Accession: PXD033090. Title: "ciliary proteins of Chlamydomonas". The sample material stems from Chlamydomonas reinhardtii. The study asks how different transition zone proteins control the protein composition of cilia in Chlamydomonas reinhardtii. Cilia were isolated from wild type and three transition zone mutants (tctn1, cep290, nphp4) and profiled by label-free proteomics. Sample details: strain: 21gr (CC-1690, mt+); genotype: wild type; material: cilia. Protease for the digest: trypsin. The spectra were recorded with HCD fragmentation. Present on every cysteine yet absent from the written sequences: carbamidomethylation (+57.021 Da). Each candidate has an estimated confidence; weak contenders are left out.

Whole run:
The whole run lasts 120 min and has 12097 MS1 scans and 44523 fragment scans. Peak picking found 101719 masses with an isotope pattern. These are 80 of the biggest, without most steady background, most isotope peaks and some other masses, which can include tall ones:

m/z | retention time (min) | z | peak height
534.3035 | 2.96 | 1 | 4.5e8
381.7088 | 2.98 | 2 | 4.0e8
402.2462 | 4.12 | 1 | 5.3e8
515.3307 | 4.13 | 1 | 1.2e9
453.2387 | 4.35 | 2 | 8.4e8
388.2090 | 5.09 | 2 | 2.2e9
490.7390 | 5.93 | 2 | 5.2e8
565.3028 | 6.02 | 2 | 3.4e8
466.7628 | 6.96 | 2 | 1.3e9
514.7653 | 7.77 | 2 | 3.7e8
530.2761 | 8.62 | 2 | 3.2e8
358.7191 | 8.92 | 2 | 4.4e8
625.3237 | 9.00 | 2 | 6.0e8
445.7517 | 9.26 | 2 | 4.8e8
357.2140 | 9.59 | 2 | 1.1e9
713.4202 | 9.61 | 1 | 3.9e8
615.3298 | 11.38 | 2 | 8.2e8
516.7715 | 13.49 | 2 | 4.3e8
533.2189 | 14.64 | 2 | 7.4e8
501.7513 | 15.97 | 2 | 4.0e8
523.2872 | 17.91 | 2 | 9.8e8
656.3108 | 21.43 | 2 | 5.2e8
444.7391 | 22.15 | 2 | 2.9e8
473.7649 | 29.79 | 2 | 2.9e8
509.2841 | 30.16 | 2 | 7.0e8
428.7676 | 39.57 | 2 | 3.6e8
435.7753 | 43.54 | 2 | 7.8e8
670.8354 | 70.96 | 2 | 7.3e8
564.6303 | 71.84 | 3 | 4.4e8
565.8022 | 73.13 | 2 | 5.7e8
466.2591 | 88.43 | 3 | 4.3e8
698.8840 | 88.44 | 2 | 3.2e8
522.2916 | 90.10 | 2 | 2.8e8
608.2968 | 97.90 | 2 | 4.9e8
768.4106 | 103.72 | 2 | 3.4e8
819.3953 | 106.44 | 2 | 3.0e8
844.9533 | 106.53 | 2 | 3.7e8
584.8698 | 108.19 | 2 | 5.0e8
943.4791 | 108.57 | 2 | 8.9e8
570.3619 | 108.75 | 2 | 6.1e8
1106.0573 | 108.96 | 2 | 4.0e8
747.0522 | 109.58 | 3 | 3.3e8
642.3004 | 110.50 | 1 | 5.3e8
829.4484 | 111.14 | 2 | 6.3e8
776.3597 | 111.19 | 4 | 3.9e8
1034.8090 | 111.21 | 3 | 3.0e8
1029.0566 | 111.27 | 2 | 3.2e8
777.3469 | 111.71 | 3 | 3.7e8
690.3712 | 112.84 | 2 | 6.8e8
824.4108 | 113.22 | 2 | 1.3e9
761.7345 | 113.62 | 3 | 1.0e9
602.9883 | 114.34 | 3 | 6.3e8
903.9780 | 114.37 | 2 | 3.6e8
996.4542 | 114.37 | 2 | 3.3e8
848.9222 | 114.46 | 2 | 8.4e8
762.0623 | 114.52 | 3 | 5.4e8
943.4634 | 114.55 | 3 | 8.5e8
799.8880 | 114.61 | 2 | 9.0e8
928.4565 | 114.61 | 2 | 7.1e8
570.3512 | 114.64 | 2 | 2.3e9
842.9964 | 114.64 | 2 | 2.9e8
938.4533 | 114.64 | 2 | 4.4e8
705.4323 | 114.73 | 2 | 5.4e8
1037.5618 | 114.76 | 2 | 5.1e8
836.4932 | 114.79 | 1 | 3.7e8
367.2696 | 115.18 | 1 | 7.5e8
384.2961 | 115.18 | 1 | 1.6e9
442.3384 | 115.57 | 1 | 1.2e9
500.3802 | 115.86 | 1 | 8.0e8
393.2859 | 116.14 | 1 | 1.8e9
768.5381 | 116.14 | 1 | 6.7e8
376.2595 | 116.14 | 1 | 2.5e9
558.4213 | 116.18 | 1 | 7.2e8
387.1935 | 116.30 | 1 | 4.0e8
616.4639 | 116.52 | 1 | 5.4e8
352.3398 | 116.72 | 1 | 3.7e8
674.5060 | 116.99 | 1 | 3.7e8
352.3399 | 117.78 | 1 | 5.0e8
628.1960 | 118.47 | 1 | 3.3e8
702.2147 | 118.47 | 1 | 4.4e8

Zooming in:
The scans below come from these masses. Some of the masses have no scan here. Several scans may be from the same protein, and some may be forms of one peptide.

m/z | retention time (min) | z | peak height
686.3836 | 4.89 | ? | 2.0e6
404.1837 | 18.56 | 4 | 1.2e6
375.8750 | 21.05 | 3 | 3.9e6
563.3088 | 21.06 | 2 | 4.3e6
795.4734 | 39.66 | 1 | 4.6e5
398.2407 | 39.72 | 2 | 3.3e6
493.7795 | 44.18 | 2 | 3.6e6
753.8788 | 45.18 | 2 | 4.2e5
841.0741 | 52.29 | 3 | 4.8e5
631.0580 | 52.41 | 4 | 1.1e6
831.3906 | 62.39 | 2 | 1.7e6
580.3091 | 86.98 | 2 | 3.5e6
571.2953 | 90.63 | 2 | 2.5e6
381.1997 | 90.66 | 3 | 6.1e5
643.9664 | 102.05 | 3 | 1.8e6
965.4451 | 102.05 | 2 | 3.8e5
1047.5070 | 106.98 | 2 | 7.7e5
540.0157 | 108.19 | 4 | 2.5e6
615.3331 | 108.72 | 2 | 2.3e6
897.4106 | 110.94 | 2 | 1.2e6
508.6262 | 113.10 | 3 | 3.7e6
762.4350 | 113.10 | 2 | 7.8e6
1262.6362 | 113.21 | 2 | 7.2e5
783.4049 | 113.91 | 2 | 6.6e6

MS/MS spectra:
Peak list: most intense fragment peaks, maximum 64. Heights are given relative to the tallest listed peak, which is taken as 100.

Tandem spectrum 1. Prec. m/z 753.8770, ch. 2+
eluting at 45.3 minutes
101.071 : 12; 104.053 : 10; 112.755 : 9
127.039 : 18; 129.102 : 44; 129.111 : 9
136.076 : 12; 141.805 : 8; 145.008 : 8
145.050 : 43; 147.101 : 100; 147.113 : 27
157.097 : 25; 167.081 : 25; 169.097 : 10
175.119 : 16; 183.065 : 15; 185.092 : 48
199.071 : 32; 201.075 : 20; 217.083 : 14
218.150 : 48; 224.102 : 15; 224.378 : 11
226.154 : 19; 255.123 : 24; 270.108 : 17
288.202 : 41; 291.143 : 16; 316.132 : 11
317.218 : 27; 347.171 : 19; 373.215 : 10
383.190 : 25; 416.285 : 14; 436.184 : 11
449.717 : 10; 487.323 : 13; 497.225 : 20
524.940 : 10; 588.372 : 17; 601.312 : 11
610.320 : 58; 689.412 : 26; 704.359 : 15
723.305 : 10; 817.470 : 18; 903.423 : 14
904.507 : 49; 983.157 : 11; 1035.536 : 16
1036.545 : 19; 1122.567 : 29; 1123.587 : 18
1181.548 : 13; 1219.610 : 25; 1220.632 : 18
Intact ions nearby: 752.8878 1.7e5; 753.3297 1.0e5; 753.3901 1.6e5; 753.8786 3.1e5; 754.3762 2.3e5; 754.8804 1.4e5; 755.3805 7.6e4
Leading candidate: ESAPSMSQTTAVVAK
Confidence in the match: 99%
Source protein: MIR domain-containing protein (CHLRE_16g665450v5, A0A2K3CTW4)
Marked peaks:
* 147.113 = y(1)
* 218.150 = y(2)
* 317.218 = y(3)
* 416.285 = y(4)
* 487.323 = y(5)
* 588.372 = y(6)
* 689.412 = y(7)
* 817.470 = y(8)
* 904.507 = y(9)
* 1035.536 = y(10)
* 1122.567 = y(11)
* 610.320 = y(12)^2+
* 217.083 = b(2)
* 129.102 = y(1)-H2O
* 601.312 = y(12)-H2O^2+
* 199.071 = b(2)-H2O
* 270.108 = b(3)-H2O
* 316.132 = int(PSM)
* 101.071 = Imm-Q
* 104.053 = Imm-M
* 1036.545 = y(10) M+1

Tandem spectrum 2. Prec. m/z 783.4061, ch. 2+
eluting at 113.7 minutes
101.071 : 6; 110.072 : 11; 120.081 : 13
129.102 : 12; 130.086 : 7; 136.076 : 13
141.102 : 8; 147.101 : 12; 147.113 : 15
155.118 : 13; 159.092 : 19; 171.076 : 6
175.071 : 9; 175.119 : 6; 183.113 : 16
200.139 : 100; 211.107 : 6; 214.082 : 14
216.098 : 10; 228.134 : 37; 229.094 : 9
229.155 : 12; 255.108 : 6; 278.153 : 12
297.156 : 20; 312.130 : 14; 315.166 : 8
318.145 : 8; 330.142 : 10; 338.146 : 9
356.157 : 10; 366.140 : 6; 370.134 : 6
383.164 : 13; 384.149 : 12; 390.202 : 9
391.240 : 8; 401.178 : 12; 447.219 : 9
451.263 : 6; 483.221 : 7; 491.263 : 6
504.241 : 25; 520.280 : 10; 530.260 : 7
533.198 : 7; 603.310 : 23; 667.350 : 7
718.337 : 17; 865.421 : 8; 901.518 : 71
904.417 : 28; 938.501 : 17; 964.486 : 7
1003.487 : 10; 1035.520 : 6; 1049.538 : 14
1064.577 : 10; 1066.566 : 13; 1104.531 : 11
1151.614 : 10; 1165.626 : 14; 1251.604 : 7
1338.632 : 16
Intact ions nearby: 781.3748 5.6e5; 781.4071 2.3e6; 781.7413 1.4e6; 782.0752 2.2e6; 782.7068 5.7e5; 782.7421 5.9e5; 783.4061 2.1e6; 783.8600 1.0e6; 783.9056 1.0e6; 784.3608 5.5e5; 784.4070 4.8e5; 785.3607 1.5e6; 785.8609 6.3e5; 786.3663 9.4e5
Leading candidate: GGNTAVQGTLFEIMK
Confidence in the match: 99%
Source protein: MIR domain-containing protein (CHLRE_16g665450v5, A0A2K3CTW4)
Marked peaks:
* 147.113 = y(1)
* 278.153 = y(2)
* 391.240 = y(3)
* 520.280 = y(4)
* 667.350 = y(5)
* 938.501 = y(8)
* 1066.566 = y(9)
* 1165.626 = y(10)
* 229.094 = b(3)
* 330.142 = b(4)
* 401.178 = b(5)
* 129.102 = y(1)-H2O
* 130.086 = y(1)-NH3
* 1049.538 = y(9)-NH3
* 312.130 = b(4)-H2O
* 383.164 = b(5)-H2O
* 384.149 = b(5)-NH3
* 483.221 = b(6)-NH3
* 101.071 = Imm-Q
* 120.081 = Imm-F
Probably mixed in: NISFTVWDVGGQDK (2+, m/z 783.38): b(2) 228.134, b(3) 315.166, y(3) 390.202, y(4) 447.219, y(5) 504.241, y(6) 603.310, y(7) 718.337, y(8) 904.417, y(9) 1003.487, y(10) 1104.531, y(11) 1251.604, y(12) 1338.632

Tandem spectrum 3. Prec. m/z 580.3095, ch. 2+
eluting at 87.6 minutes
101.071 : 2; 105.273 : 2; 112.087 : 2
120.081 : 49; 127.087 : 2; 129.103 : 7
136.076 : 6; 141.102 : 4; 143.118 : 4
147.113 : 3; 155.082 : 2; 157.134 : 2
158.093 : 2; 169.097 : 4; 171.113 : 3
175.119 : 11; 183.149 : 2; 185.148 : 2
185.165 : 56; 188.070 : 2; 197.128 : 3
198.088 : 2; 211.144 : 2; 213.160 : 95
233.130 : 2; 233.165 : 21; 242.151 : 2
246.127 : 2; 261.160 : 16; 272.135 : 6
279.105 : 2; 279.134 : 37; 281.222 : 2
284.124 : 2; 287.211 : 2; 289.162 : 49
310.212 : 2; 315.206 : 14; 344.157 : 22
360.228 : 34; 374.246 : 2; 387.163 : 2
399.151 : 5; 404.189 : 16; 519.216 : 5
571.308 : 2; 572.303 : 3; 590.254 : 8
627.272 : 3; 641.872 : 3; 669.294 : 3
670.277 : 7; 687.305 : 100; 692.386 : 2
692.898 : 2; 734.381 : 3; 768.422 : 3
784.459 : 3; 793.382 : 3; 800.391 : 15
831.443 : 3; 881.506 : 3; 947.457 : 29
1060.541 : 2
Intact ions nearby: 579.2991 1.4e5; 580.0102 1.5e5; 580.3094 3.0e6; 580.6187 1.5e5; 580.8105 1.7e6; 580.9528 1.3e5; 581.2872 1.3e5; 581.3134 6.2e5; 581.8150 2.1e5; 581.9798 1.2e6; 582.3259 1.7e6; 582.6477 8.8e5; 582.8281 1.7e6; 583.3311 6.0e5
Leading candidate: VLFLPADDNR
Confidence in the match: 99%
Source protein: MIR domain-containing protein (CHLRE_16g665450v5, A0A2K3CTW4)
Marked peaks:
* 175.119 = y(1)
* 289.162 = y(2)
* 404.189 = y(3)
* 519.216 = y(4)
* 590.254 = y(5)
* 687.305 = y(6)
* 344.157 = y(6)^2+
* 800.391 = y(7)
* 947.457 = y(8)
* 1060.541 = y(9)
* 213.160 = b(2)
* 360.228 = b(3)
* 158.093 = y(1)-NH3
* 272.135 = y(2)-NH3
* 387.163 = y(3)-NH3
* 669.294 = y(6)-H2O
* 670.277 = y(6)-NH3
* 185.165 = a(2)
* 571.308 = parent-H2O^2+
* 141.102 = int(PA-CO)
* 169.097 = int(PA)
* 183.149 = int(LP-CO)
* 211.144 = int(LP)
* 233.165 = int(LF-CO)
* 261.160 = int(LF)
* 284.124 = int(PAD)
* 374.246 = int(LFL)
* 399.151 = int(PADD)
* 112.087 = Imm-R-NH3
* 120.081 = Imm-F

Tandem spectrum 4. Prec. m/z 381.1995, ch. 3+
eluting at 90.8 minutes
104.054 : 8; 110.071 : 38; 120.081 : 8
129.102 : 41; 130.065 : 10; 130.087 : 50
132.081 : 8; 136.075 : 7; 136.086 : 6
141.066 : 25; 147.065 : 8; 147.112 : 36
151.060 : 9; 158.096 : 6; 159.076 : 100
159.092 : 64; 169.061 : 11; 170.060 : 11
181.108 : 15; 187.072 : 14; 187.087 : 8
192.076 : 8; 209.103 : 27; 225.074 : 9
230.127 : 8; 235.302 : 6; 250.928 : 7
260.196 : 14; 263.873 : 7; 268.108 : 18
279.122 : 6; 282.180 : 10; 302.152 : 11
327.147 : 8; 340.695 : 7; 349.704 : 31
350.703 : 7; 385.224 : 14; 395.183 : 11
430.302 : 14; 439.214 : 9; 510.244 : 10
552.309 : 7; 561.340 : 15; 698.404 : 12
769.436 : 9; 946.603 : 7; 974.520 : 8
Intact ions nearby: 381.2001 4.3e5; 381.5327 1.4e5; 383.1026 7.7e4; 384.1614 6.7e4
Leading candidate: DAWAHMGLLK
Confidence in the match: 99%
Source protein: MIR domain-containing protein (CHLRE_16g665450v5, A0A2K3CTW4)
Marked peaks:
* 147.112 = y(1)
* 260.196 = y(2)
* 430.302 = y(4)
* 561.340 = y(5)
* 698.404 = y(6)
* 349.704 = y(6)^2+
* 769.436 = y(7)
* 385.224 = y(7)^2+
* 187.072 = b(2)
* 129.102 = y(1)-H2O
* 130.087 = y(1)-NH3
* 169.061 = b(2)-H2O
* 159.076 = a(2)
* 181.108 = int(AH-CO)
* 209.103 = int(AH)
* 302.152 = int(MGL)
* 395.183 = int(WAH)
* 439.214 = int(HMGL)
* 104.054 = Imm-M
* 110.071 = Imm-H
* 159.092 = Imm-W

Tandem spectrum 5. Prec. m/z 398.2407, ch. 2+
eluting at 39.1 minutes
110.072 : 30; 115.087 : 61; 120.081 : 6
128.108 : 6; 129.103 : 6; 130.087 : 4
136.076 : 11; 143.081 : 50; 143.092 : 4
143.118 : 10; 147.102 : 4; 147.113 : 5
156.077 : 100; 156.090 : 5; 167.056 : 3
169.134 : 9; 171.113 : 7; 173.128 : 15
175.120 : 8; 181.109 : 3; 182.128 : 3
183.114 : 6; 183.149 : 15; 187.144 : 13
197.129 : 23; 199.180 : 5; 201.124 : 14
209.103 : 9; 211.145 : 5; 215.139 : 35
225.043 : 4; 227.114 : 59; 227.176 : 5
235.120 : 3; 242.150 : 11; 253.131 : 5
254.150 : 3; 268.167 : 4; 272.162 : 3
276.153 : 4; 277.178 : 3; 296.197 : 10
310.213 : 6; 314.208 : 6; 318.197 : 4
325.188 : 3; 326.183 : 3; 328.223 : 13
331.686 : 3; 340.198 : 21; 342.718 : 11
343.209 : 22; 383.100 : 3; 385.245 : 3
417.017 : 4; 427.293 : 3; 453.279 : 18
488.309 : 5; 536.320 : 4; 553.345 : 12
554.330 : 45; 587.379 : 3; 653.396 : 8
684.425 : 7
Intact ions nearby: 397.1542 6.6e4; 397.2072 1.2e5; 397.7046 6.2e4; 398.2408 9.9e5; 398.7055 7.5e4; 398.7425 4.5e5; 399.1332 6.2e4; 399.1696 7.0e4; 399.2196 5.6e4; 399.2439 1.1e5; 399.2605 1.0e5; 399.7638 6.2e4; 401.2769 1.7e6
Leading candidate: AAVTLLAH
Confidence in the match: 99%
Source protein: MIR domain-containing protein (CHLRE_16g665450v5, A0A2K3CTW4)
Marked peaks:
* 156.077 = y(1)
* 227.114 = y(2)
* 340.198 = y(3)
* 453.279 = y(4)
* 554.330 = y(5)
* 653.396 = y(6)
* 143.081 = b(2)
* 242.150 = b(3)
* 209.103 = y(2)-H2O
* 536.320 = y(5)-H2O
* 318.197 = y(6)-H2O^2+
* 325.188 = b(4)-H2O
* 115.087 = a(2)
* 143.118 = int(AV-CO)
* 171.113 = int(AV)
* 173.128 = int(VT-CO)
* 183.114 = int(VT-H2O)
* 187.144 = int(TL-CO)
* 197.129 = int(TL-H2O)
* 199.180 = int(LL-CO)
* 201.124 = int(VT)
* 215.139 = int(TL)
* 227.176 = int(LL)
* 254.150 = int(AVT-H2O)
* 272.162 = int(AVT)
* 296.197 = int(VTL-H2O)
* 310.213 = int(TLL-H2O)
* 314.208 = int(VTL)
* 328.223 = int(TLL)
* 385.245 = int(AVTL)
* 427.293 = int(VTLL)
* 110.072 = Imm-H

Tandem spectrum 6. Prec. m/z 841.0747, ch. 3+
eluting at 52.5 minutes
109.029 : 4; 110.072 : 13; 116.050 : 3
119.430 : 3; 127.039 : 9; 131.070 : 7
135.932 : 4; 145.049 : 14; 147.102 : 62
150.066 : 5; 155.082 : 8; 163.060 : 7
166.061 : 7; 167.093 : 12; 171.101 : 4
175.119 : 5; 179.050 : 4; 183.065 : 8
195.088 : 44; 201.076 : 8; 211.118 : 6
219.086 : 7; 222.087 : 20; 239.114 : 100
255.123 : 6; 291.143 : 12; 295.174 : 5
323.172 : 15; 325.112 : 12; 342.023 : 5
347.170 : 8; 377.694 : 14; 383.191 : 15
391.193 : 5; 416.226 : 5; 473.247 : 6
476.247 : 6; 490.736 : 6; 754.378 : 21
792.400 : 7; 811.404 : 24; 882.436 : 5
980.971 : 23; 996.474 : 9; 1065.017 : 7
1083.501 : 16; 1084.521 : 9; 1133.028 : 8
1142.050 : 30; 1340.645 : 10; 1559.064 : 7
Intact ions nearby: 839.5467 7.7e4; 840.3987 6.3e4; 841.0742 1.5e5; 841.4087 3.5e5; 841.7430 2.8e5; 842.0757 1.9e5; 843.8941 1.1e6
Leading candidate: THPGPAPPSHMASGLSNAGPPSGPGSR
Confidence in the match: 90%
Source protein: MIR domain-containing protein (CHLRE_16g665450v5, A0A2K3CTW4)
Marked peaks:
* 175.119 = y(1)
* 416.226 = y(4)
* 473.247 = y(5)
* 754.378 = y(8)
* 377.694 = y(8)^2+
* 811.404 = y(9)
* 882.436 = y(10)
* 996.474 = y(11)
* 1083.501 = y(12)
* 1340.645 = y(15)
* 980.971 = y(21)^2+
* 1065.017 = y(23)^2+
* 1142.050 = y(25)^2+
* 239.114 = b(2)
* 1084.521 = y(24)-H2O^2+
* 1133.028 = y(25)-H2O^2+
* 211.118 = a(2)
* 155.082 = int(PG)
* 323.172 = int(PGPA)
* 110.072 = Imm-H

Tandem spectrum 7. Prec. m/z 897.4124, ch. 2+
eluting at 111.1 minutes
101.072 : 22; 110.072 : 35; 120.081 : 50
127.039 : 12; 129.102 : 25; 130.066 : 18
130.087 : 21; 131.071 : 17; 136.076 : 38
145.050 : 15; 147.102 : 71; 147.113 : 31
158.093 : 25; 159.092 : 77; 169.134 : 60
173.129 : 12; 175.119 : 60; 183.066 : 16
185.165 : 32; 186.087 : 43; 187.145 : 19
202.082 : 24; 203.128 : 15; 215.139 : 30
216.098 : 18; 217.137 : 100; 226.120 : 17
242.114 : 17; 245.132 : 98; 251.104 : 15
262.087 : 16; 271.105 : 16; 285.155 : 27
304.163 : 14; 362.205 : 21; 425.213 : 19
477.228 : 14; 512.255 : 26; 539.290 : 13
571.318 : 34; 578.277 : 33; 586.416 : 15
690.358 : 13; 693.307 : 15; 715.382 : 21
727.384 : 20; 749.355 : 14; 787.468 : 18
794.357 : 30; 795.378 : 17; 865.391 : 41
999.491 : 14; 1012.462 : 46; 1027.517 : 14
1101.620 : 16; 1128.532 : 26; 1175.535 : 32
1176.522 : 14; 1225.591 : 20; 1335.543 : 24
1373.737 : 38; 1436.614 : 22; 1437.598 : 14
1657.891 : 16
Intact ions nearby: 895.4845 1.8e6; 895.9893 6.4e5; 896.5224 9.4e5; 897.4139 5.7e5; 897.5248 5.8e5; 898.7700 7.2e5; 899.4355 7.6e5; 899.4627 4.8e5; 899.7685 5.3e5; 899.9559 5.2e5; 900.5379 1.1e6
Leading candidate: LMLTCYFATDTDNTK
Confidence in the match: 99%
Source protein: MIR domain-containing protein (CHLRE_16g665450v5, A0A2K3CTW4)
Marked peaks:
* 147.113 = y(1)
* 362.205 = y(3)
* 477.228 = y(4)
* 578.277 = y(5)
* 693.307 = y(6)
* 794.357 = y(7)
* 865.391 = y(8)
* 1012.462 = y(9)
* 1175.535 = y(10)
* 1335.543 = y(11)
* 1436.614 = y(12)
* 245.132 = b(2)
* 129.102 = y(1)-H2O
* 130.087 = y(1)-NH3
* 217.137 = a(2)
* 120.081 = Imm-F
* 136.076 = Imm-Y

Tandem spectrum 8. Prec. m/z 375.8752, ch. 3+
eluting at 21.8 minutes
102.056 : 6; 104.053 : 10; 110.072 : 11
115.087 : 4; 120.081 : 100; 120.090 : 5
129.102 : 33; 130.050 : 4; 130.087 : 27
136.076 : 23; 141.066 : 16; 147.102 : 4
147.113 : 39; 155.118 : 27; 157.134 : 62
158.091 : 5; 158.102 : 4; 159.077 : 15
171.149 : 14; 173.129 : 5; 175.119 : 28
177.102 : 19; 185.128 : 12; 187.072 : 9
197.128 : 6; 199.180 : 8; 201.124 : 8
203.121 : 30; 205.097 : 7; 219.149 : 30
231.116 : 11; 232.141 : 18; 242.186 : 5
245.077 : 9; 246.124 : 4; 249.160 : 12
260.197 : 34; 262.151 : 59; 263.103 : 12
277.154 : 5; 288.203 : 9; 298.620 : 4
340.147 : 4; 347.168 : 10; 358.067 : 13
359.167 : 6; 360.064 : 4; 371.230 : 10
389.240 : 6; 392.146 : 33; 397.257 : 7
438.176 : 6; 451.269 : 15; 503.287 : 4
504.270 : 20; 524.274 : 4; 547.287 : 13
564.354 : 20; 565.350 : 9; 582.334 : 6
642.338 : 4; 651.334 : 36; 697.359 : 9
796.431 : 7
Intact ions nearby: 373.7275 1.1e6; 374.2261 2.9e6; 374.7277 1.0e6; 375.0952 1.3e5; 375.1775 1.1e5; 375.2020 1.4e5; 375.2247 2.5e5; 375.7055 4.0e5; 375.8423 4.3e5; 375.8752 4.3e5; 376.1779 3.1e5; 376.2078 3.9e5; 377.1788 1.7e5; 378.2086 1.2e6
Leading candidate: VMVVDGQHIK
Confidence in the match: 99%
Source protein: MIR domain-containing protein (CHLRE_16g665450v5, A0A2K3CTW4)
Marked peaks:
* 147.113 = y(1)
* 260.197 = y(2)
* 397.257 = y(3)
* 582.334 = y(5)
* 697.359 = y(6)
* 796.431 = y(7)
* 231.116 = b(2)
* 129.102 = y(1)-H2O
* 130.087 = y(1)-NH3
* 242.186 = y(2)-H2O
* 203.121 = a(2)
* 104.053 = Imm-M
* 110.072 = Imm-H

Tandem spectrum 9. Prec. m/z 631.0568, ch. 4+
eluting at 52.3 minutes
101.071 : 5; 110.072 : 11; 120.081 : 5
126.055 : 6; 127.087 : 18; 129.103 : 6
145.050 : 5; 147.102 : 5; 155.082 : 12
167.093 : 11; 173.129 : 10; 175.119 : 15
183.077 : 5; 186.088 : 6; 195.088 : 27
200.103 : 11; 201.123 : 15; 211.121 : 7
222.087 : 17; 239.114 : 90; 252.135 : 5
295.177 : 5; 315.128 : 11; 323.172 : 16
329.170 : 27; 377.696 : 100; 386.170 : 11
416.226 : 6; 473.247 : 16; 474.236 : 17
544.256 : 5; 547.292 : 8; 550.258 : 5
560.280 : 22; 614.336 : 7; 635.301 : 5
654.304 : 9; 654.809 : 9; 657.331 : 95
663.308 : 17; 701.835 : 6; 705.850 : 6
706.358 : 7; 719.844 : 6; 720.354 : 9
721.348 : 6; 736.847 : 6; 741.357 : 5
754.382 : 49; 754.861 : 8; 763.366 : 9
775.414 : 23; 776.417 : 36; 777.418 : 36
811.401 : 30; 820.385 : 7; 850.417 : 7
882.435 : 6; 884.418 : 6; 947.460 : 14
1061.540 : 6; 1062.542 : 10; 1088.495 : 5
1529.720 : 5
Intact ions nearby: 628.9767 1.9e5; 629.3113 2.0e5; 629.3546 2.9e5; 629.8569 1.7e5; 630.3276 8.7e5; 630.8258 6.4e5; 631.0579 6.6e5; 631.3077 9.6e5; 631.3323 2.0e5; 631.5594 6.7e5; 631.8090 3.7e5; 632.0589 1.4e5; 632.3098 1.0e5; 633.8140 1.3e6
The same neutral mass as scan 6, at another charge and at about the same time. Recurring here: that scan's b(2), y(1), y(4), y(5), y(8), y(8)^2+, y(9) and y(10).
Leading candidate: THPGPAPPSHMASGLSNAGPPSGPGSR
Confidence in the match: 99%
Source protein: MIR domain-containing protein (CHLRE_16g665450v5, A0A2K3CTW4)
Marked peaks:
* 175.119 = y(1)
* 416.226 = y(4)
* 473.247 = y(5)
* 560.280 = y(6)
* 657.331 = y(7)
* 329.170 = y(7)^2+
* 754.382 = y(8)
* 377.696 = y(8)^2+
* 811.401 = y(9)
* 882.435 = y(10)
* 706.358 = y(16)^2+
* 239.114 = b(2)
* 663.308 = b(14)^2+
* 719.844 = b(15)^2+
* 763.366 = b(16)^2+
* 820.385 = b(17)^2+
* 884.418 = b(19)^2+
* 200.103 = y(4)-NH3^2+
* 211.121 = a(2)
* 127.087 = int(PG-CO)
* 155.082 = int(PG)
* 173.129 = int(LS-CO)
* 186.088 = int(NA)
* 201.123 = int(LS)
* 252.135 = int(PGP)
* 323.172 = int(PGPA)
* 110.072 = Imm-H

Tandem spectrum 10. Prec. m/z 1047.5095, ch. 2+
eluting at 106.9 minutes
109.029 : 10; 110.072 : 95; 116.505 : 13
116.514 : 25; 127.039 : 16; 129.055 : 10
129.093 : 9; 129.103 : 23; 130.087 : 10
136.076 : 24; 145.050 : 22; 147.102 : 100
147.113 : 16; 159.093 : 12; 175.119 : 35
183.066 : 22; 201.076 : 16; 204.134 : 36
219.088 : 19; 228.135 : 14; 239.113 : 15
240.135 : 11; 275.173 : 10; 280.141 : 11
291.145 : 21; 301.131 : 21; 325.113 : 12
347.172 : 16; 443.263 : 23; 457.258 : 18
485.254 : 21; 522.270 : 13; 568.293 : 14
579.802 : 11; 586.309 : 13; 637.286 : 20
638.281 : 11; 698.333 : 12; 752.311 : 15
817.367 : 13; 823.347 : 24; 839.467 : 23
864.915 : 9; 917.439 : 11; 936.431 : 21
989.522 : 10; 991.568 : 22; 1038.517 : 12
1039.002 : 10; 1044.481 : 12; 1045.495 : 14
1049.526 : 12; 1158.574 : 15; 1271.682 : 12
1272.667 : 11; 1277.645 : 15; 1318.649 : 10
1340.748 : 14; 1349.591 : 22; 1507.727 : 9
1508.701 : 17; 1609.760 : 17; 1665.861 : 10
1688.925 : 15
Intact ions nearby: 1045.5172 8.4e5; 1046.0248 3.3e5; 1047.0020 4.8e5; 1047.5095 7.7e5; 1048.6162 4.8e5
Leading candidate: LAYHTACVQ(deam)LLADCCIGK
Confidence in the match: 60%
Competing matches: LAYHTACVQLLADCCIGK at M+1 (confidence 30%)
Deamidation and a 13C precursor both add about 1 Da.
Source protein: MIR domain-containing protein (CHLRE_16g665450v5, A0A2K3CTW4)
Marked peaks for the first candidate:
* 147.113 = y(1)
* 204.134 = y(2)
* 637.286 = y(5)
* 752.311 = y(6)
* 823.347 = y(7)
* 936.431 = y(8)
* 1049.526 = y(9)
* 1277.645 = y(11)
* 1508.701 = y(13)
* 1609.760 = y(14)
* 485.254 = b(4)
* 586.309 = b(5)
* 817.367 = b(7)
* 1045.495 = b(9)
* 1158.574 = b(10)
* 129.103 = y(1)-H2O
* 130.087 = y(1)-NH3
* 864.915 = y(15)-H2O^2+
* 568.293 = b(5)-H2O
* 457.258 = a(4)
* 1038.517 = parent-H2O^2+
* 1039.002 = parent-NH3^2+
* 110.072 = Imm-H
* 136.076 = Imm-Y

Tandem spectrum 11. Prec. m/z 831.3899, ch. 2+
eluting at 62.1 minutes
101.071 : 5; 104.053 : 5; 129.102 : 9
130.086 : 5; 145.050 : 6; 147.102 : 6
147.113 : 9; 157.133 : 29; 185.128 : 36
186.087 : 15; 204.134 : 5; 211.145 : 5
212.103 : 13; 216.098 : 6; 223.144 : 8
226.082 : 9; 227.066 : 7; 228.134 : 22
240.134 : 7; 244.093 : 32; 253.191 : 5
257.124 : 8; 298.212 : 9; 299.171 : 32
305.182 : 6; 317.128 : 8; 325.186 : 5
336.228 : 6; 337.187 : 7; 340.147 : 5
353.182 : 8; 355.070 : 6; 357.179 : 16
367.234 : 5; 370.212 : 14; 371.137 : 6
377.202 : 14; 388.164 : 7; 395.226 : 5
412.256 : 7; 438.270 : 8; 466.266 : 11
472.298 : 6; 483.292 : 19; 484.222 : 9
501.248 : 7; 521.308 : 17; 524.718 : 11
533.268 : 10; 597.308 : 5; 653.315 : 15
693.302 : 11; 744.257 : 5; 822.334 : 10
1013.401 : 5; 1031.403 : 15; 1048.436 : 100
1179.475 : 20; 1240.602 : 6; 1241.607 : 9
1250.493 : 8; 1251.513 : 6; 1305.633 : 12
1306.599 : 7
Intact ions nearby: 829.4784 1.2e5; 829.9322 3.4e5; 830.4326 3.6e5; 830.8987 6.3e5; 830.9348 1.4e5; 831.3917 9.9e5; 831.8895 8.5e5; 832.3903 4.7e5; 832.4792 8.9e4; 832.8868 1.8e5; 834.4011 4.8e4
Leading candidate: ALLNAMPEECNNTGK
Confidence in the match: 99%
Source protein: MIR domain-containing protein (CHLRE_16g665450v5, A0A2K3CTW4)
Marked peaks:
* 147.113 = y(1)
* 204.134 = y(2)
* 305.182 = y(3)
* 533.268 = y(5)
* 693.302 = y(6)
* 822.334 = y(7)
* 1048.436 = y(9)
* 524.718 = y(9)^2+
* 1179.475 = y(10)
* 185.128 = b(2)
* 298.212 = b(3)
* 412.256 = b(4)
* 483.292 = b(5)
* 129.102 = y(1)-H2O
* 130.086 = y(1)-NH3
* 1031.403 = y(9)-NH3
* 395.226 = b(4)-NH3
* 466.266 = b(5)-NH3
* 597.308 = b(6)-NH3
* 157.133 = a(2)
* 186.087 = int(NA)
* 216.098 = int(NT)
* 228.134 = int(LN)
* 299.171 = int(LNA)
* 317.128 = int(NAM)
* 744.257 = int(PEECNN)
* 104.053 = Imm-M

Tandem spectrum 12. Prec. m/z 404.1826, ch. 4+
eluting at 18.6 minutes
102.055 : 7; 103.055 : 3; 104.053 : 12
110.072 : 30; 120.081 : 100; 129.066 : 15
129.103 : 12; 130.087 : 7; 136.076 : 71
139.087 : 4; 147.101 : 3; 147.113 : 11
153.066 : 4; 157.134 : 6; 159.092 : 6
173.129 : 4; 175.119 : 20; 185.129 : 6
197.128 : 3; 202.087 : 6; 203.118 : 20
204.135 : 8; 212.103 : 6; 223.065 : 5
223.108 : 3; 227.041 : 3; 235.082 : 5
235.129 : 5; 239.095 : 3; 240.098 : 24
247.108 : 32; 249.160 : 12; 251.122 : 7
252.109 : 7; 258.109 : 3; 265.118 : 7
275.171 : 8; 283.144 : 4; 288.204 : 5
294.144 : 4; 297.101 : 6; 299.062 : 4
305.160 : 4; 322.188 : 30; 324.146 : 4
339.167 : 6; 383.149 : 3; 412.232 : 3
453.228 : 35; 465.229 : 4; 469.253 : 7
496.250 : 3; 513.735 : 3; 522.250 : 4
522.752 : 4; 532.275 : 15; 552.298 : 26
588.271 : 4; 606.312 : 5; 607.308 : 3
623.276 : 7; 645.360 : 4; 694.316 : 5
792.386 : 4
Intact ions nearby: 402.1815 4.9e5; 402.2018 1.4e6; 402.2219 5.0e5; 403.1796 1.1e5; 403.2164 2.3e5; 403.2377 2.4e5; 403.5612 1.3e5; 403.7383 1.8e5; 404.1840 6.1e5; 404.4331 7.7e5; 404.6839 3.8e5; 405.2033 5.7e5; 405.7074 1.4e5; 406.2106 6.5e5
Leading candidate: EYFMNHWHGHAGK
Confidence in the match: 99%
Source protein: MIR domain-containing protein (CHLRE_16g665450v5, A0A2K3CTW4)
Marked peaks:
* 147.113 = y(1)
* 204.135 = y(2)
* 275.171 = y(3)
* 412.232 = y(4)
* 469.253 = y(5)
* 235.129 = y(5)^2+
* 606.312 = y(6)
* 792.386 = y(7)
* 465.229 = y(8)^2+
* 522.250 = y(9)^2+
* 129.103 = y(1)-H2O
* 130.087 = y(1)-NH3
* 513.735 = y(9)-NH3^2+
* 102.055 = a(1)
* 265.118 = a(2)
* 129.066 = int(AG)
* 252.109 = int(NH)
* 324.146 = int(HW)
* 383.149 = int(MNH)
* 104.053 = Imm-M
* 110.072 = Imm-H
* 120.081 = Imm-F
* 136.076 = Imm-Y
* 159.092 = Imm-W
* 522.752 = y(9)^2+ M+1

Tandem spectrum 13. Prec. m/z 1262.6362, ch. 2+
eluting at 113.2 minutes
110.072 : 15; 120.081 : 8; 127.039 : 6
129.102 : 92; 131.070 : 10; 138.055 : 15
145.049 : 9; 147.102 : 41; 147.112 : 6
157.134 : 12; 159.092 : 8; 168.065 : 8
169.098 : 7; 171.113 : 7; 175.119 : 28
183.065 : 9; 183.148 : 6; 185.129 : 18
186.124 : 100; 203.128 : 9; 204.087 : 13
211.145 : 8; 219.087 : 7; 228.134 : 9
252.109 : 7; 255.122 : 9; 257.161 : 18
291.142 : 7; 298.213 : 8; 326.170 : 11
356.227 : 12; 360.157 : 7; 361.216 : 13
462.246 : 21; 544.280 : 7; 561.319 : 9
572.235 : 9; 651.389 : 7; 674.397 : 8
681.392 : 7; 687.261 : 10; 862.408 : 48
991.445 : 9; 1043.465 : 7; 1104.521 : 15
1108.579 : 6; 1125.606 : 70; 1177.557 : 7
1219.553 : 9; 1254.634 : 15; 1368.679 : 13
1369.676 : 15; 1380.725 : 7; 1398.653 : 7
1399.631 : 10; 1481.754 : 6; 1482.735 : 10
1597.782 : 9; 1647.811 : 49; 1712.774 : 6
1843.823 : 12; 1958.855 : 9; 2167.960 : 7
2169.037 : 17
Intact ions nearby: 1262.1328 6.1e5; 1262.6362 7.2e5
Leading candidate: VAGKPIDMDDIN(deam)EPPQELVTWR
Confidence in the match: 90%
Source protein: MIR domain-containing protein (CHLRE_16g665450v5, A0A2K3CTW4)
Marked peaks:
* 175.119 = y(1)
* 462.246 = y(3)
* 561.319 = y(4)
* 674.397 = y(5)
* 1125.606 = y(9)
* 1254.634 = y(10)
* 1369.676 = y(11)
* 1482.735 = y(12)
* 1597.782 = y(13)
* 1843.823 = y(15)
* 1958.855 = y(16)
* 2169.037 = y(18)
* 1177.557 = y(20)^2+
* 171.113 = b(2)
* 228.134 = b(3)
* 356.227 = b(4)
* 681.392 = b(7)
* 1399.631 = b(13)
* 544.280 = y(4)-NH3
* 1108.579 = y(9)-NH3
* 257.161 = int(AGK)
* 326.170 = int(PID)
* 360.157 = int(IDM)
* 572.235 = int(PIDMD)
* 687.261 = int(PIDMDD)
* 159.092 = Imm-W

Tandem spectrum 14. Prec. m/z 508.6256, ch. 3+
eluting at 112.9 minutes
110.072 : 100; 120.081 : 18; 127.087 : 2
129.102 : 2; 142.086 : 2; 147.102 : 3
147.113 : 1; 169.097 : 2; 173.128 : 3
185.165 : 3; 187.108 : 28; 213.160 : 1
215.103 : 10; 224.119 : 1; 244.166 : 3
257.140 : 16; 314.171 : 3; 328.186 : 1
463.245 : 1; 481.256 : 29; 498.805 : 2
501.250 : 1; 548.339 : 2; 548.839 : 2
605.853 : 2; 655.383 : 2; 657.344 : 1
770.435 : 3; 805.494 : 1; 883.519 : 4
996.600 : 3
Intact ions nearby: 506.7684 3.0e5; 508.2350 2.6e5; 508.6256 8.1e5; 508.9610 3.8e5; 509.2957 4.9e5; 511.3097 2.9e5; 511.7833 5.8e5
Leading candidate: DVVDVLLLRPCPK
Confidence in the match: 99%
Source protein: MIR domain-containing protein (CHLRE_16g665450v5, A0A2K3CTW4)
Marked peaks:
* 147.113 = y(1)
* 244.166 = y(2)
* 501.250 = y(4)
* 657.344 = y(5)
* 770.435 = y(6)
* 883.519 = y(7)
* 996.600 = y(8)
* 498.805 = y(8)^2+
* 548.339 = y(9)^2+
* 605.853 = y(10)^2+
* 655.383 = y(11)^2+
* 215.103 = b(2)
* 314.171 = b(3)
* 129.102 = y(1)-H2O
* 187.108 = a(2)
* 328.186 = int(DVL)
* 548.839 = y(9)^2+ M+1

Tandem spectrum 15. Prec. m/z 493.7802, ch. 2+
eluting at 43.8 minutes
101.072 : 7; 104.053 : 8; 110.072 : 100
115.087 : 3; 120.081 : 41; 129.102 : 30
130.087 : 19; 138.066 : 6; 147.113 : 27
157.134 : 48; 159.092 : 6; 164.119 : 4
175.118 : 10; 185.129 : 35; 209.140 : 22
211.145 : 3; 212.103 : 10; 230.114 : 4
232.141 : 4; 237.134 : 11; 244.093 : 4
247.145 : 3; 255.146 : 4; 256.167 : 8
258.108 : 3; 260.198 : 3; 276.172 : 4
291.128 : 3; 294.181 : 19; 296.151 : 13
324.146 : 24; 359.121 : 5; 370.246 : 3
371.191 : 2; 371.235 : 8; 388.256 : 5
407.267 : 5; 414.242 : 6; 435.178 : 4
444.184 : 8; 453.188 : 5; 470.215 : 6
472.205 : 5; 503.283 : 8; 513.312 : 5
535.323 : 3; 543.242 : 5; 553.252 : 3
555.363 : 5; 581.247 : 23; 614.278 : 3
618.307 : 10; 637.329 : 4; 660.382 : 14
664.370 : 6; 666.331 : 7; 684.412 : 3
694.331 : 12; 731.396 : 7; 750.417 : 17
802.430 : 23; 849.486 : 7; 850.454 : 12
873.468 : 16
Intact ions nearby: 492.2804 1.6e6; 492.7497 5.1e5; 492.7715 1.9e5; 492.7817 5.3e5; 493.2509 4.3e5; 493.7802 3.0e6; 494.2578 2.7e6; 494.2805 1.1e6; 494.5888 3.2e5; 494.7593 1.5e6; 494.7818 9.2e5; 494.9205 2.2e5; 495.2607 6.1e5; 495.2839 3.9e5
Leading candidate: IAALDDQLK
Confidence in the match: 99%
Source protein: MIR domain-containing protein (CHLRE_16g665450v5, A0A2K3CTW4)
Marked peaks:
* 147.113 = y(1)
* 260.198 = y(2)
* 388.256 = y(3)
* 503.283 = y(4)
* 618.307 = y(5)
* 731.396 = y(6)
* 802.430 = y(7)
* 873.468 = y(8)
* 185.129 = b(2)
* 256.167 = b(3)
* 129.102 = y(1)-H2O
* 130.087 = y(1)-NH3
* 370.246 = y(3)-H2O
* 157.134 = a(2)
* 359.121 = int(DDQ)
* 371.191 = int(AALD)
* 472.205 = int(LDDQ)
* 101.072 = Imm-Q
Probably mixed in: HWEQIFK (2+, m/z 494.26): y(2) 294.181, b(2) 324.146, y(3) 407.267, b(3) 453.188, y(4) 535.323, b(4) 581.247, y(5) 664.370, b(5) 694.331

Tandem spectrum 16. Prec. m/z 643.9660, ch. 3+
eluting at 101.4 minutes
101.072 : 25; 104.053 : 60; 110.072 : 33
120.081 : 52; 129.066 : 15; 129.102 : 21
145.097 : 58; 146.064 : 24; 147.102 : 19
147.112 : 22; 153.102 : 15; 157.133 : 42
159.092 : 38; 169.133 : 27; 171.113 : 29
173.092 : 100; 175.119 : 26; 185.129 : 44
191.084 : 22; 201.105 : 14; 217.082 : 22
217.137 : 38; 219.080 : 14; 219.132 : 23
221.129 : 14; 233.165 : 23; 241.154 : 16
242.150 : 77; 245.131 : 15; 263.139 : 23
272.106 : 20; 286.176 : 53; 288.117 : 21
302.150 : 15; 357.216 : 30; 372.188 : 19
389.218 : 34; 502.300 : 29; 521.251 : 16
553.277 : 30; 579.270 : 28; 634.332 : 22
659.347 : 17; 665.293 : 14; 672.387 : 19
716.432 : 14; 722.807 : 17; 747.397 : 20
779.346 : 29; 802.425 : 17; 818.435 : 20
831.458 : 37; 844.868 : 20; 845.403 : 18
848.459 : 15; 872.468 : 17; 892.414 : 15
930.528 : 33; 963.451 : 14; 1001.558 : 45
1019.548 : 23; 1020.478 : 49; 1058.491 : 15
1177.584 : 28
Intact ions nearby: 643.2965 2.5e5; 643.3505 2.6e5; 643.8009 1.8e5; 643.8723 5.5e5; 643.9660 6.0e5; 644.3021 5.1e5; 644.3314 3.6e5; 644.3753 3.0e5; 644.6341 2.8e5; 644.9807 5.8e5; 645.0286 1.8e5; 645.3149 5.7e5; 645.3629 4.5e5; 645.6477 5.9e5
Leading candidate: GALMLDDGHGAEELSQMR
Confidence in the match: 99%
Source protein: MIR domain-containing protein (CHLRE_16g665450v5, A0A2K3CTW4)
Marked peaks:
* 175.119 = y(1)
* 521.251 = y(4)
* 634.332 = y(5)
* 892.414 = y(7)
* 963.451 = y(8)
* 1020.478 = y(9)
* 579.270 = y(10)^2+
* 665.293 = y(12)^2+
* 722.807 = y(13)^2+
* 779.346 = y(14)^2+
* 844.868 = y(15)^2+
* 129.066 = b(2)
* 242.150 = b(3)
* 101.072 = a(2)
* 104.053 = Imm-M
* 110.072 = Imm-H
Probably mixed in: TAIAVDTILNQK (2+, m/z 643.87): y(1) 147.112, b(2) 173.092, b(3) 286.176, y(4) 502.300, y(6) 716.432, y(7) 831.458, y(8) 930.528, y(9) 1001.558

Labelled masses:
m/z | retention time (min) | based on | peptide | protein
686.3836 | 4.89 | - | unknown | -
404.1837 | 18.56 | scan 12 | EYFMNHWHGHAGK | MIR domain-containing protein (A0A2K3CTW4)
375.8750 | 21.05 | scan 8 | VMVVDGQHIK | MIR domain-containing protein (A0A2K3CTW4)
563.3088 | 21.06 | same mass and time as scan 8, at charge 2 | VMVVDGQHIK | MIR domain-containing protein (A0A2K3CTW4)
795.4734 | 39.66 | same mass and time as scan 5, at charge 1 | AAVTLLAH | MIR domain-containing protein (A0A2K3CTW4)
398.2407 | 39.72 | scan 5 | AAVTLLAH | MIR domain-containing protein (A0A2K3CTW4)
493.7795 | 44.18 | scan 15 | IAALDDQLK | MIR domain-containing protein (A0A2K3CTW4)
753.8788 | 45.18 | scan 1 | ESAPSMSQTTAVVAK | MIR domain-containing protein (A0A2K3CTW4)
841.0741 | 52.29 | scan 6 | THPGPAPPSHMASGLSNAGPPSGPGSR | MIR domain-containing protein (A0A2K3CTW4)
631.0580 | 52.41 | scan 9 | THPGPAPPSHMASGLSNAGPPSGPGSR | MIR domain-containing protein (A0A2K3CTW4)
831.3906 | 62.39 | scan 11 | ALLNAMPEECNNTGK | MIR domain-containing protein (A0A2K3CTW4)
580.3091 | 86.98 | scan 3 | VLFLPADDNR | MIR domain-containing protein (A0A2K3CTW4)
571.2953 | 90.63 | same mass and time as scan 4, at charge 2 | DAWAHMGLLK | MIR domain-containing protein (A0A2K3CTW4)
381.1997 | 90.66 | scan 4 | DAWAHMGLLK | MIR domain-containing protein (A0A2K3CTW4)
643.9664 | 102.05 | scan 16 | GALMLDDGHGAEELSQMR | MIR domain-containing protein (A0A2K3CTW4)
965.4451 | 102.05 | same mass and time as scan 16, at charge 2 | GALMLDDGHGAEELSQMR | MIR domain-containing protein (A0A2K3CTW4)
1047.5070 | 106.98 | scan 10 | LAYHTACVQ(deam)LLADCCIGK (uncertain) | MIR domain-containing protein (A0A2K3CTW4)
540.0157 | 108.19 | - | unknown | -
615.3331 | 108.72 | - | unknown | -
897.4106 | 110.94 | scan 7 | LMLTCYFATDTDNTK | MIR domain-containing protein (A0A2K3CTW4)
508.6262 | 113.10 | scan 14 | DVVDVLLLRPCPK | MIR domain-containing protein (A0A2K3CTW4)
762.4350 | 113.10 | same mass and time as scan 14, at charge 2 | DVVDVLLLRPCPK | MIR domain-containing protein (A0A2K3CTW4)
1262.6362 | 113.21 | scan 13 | VAGKPIDMDDIN(deam)EPPQELVTWR | MIR domain-containing protein (A0A2K3CTW4)
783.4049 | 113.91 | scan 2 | GGNTAVQGTLFEIMK | MIR domain-containing protein (A0A2K3CTW4)

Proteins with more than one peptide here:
- Scans 1, 2, 3, 4, 5, 6, 7, 8, 9, 10, 11, 12, 13, 14, 15 and 16: 15 peptides of MIR domain-containing protein (CHLRE_16g665450v5, A0A2K3CTW4). These scans cover residues 1559-1568, 1585-1594, 1620-1637, 1653-1665, 1681-1695, 1789-1801, 1817-1825, 1849-1863, 1880-1894, 2019-2068, 2080-2087, 2106-2120 and 2226-2252 of its 3210 residues.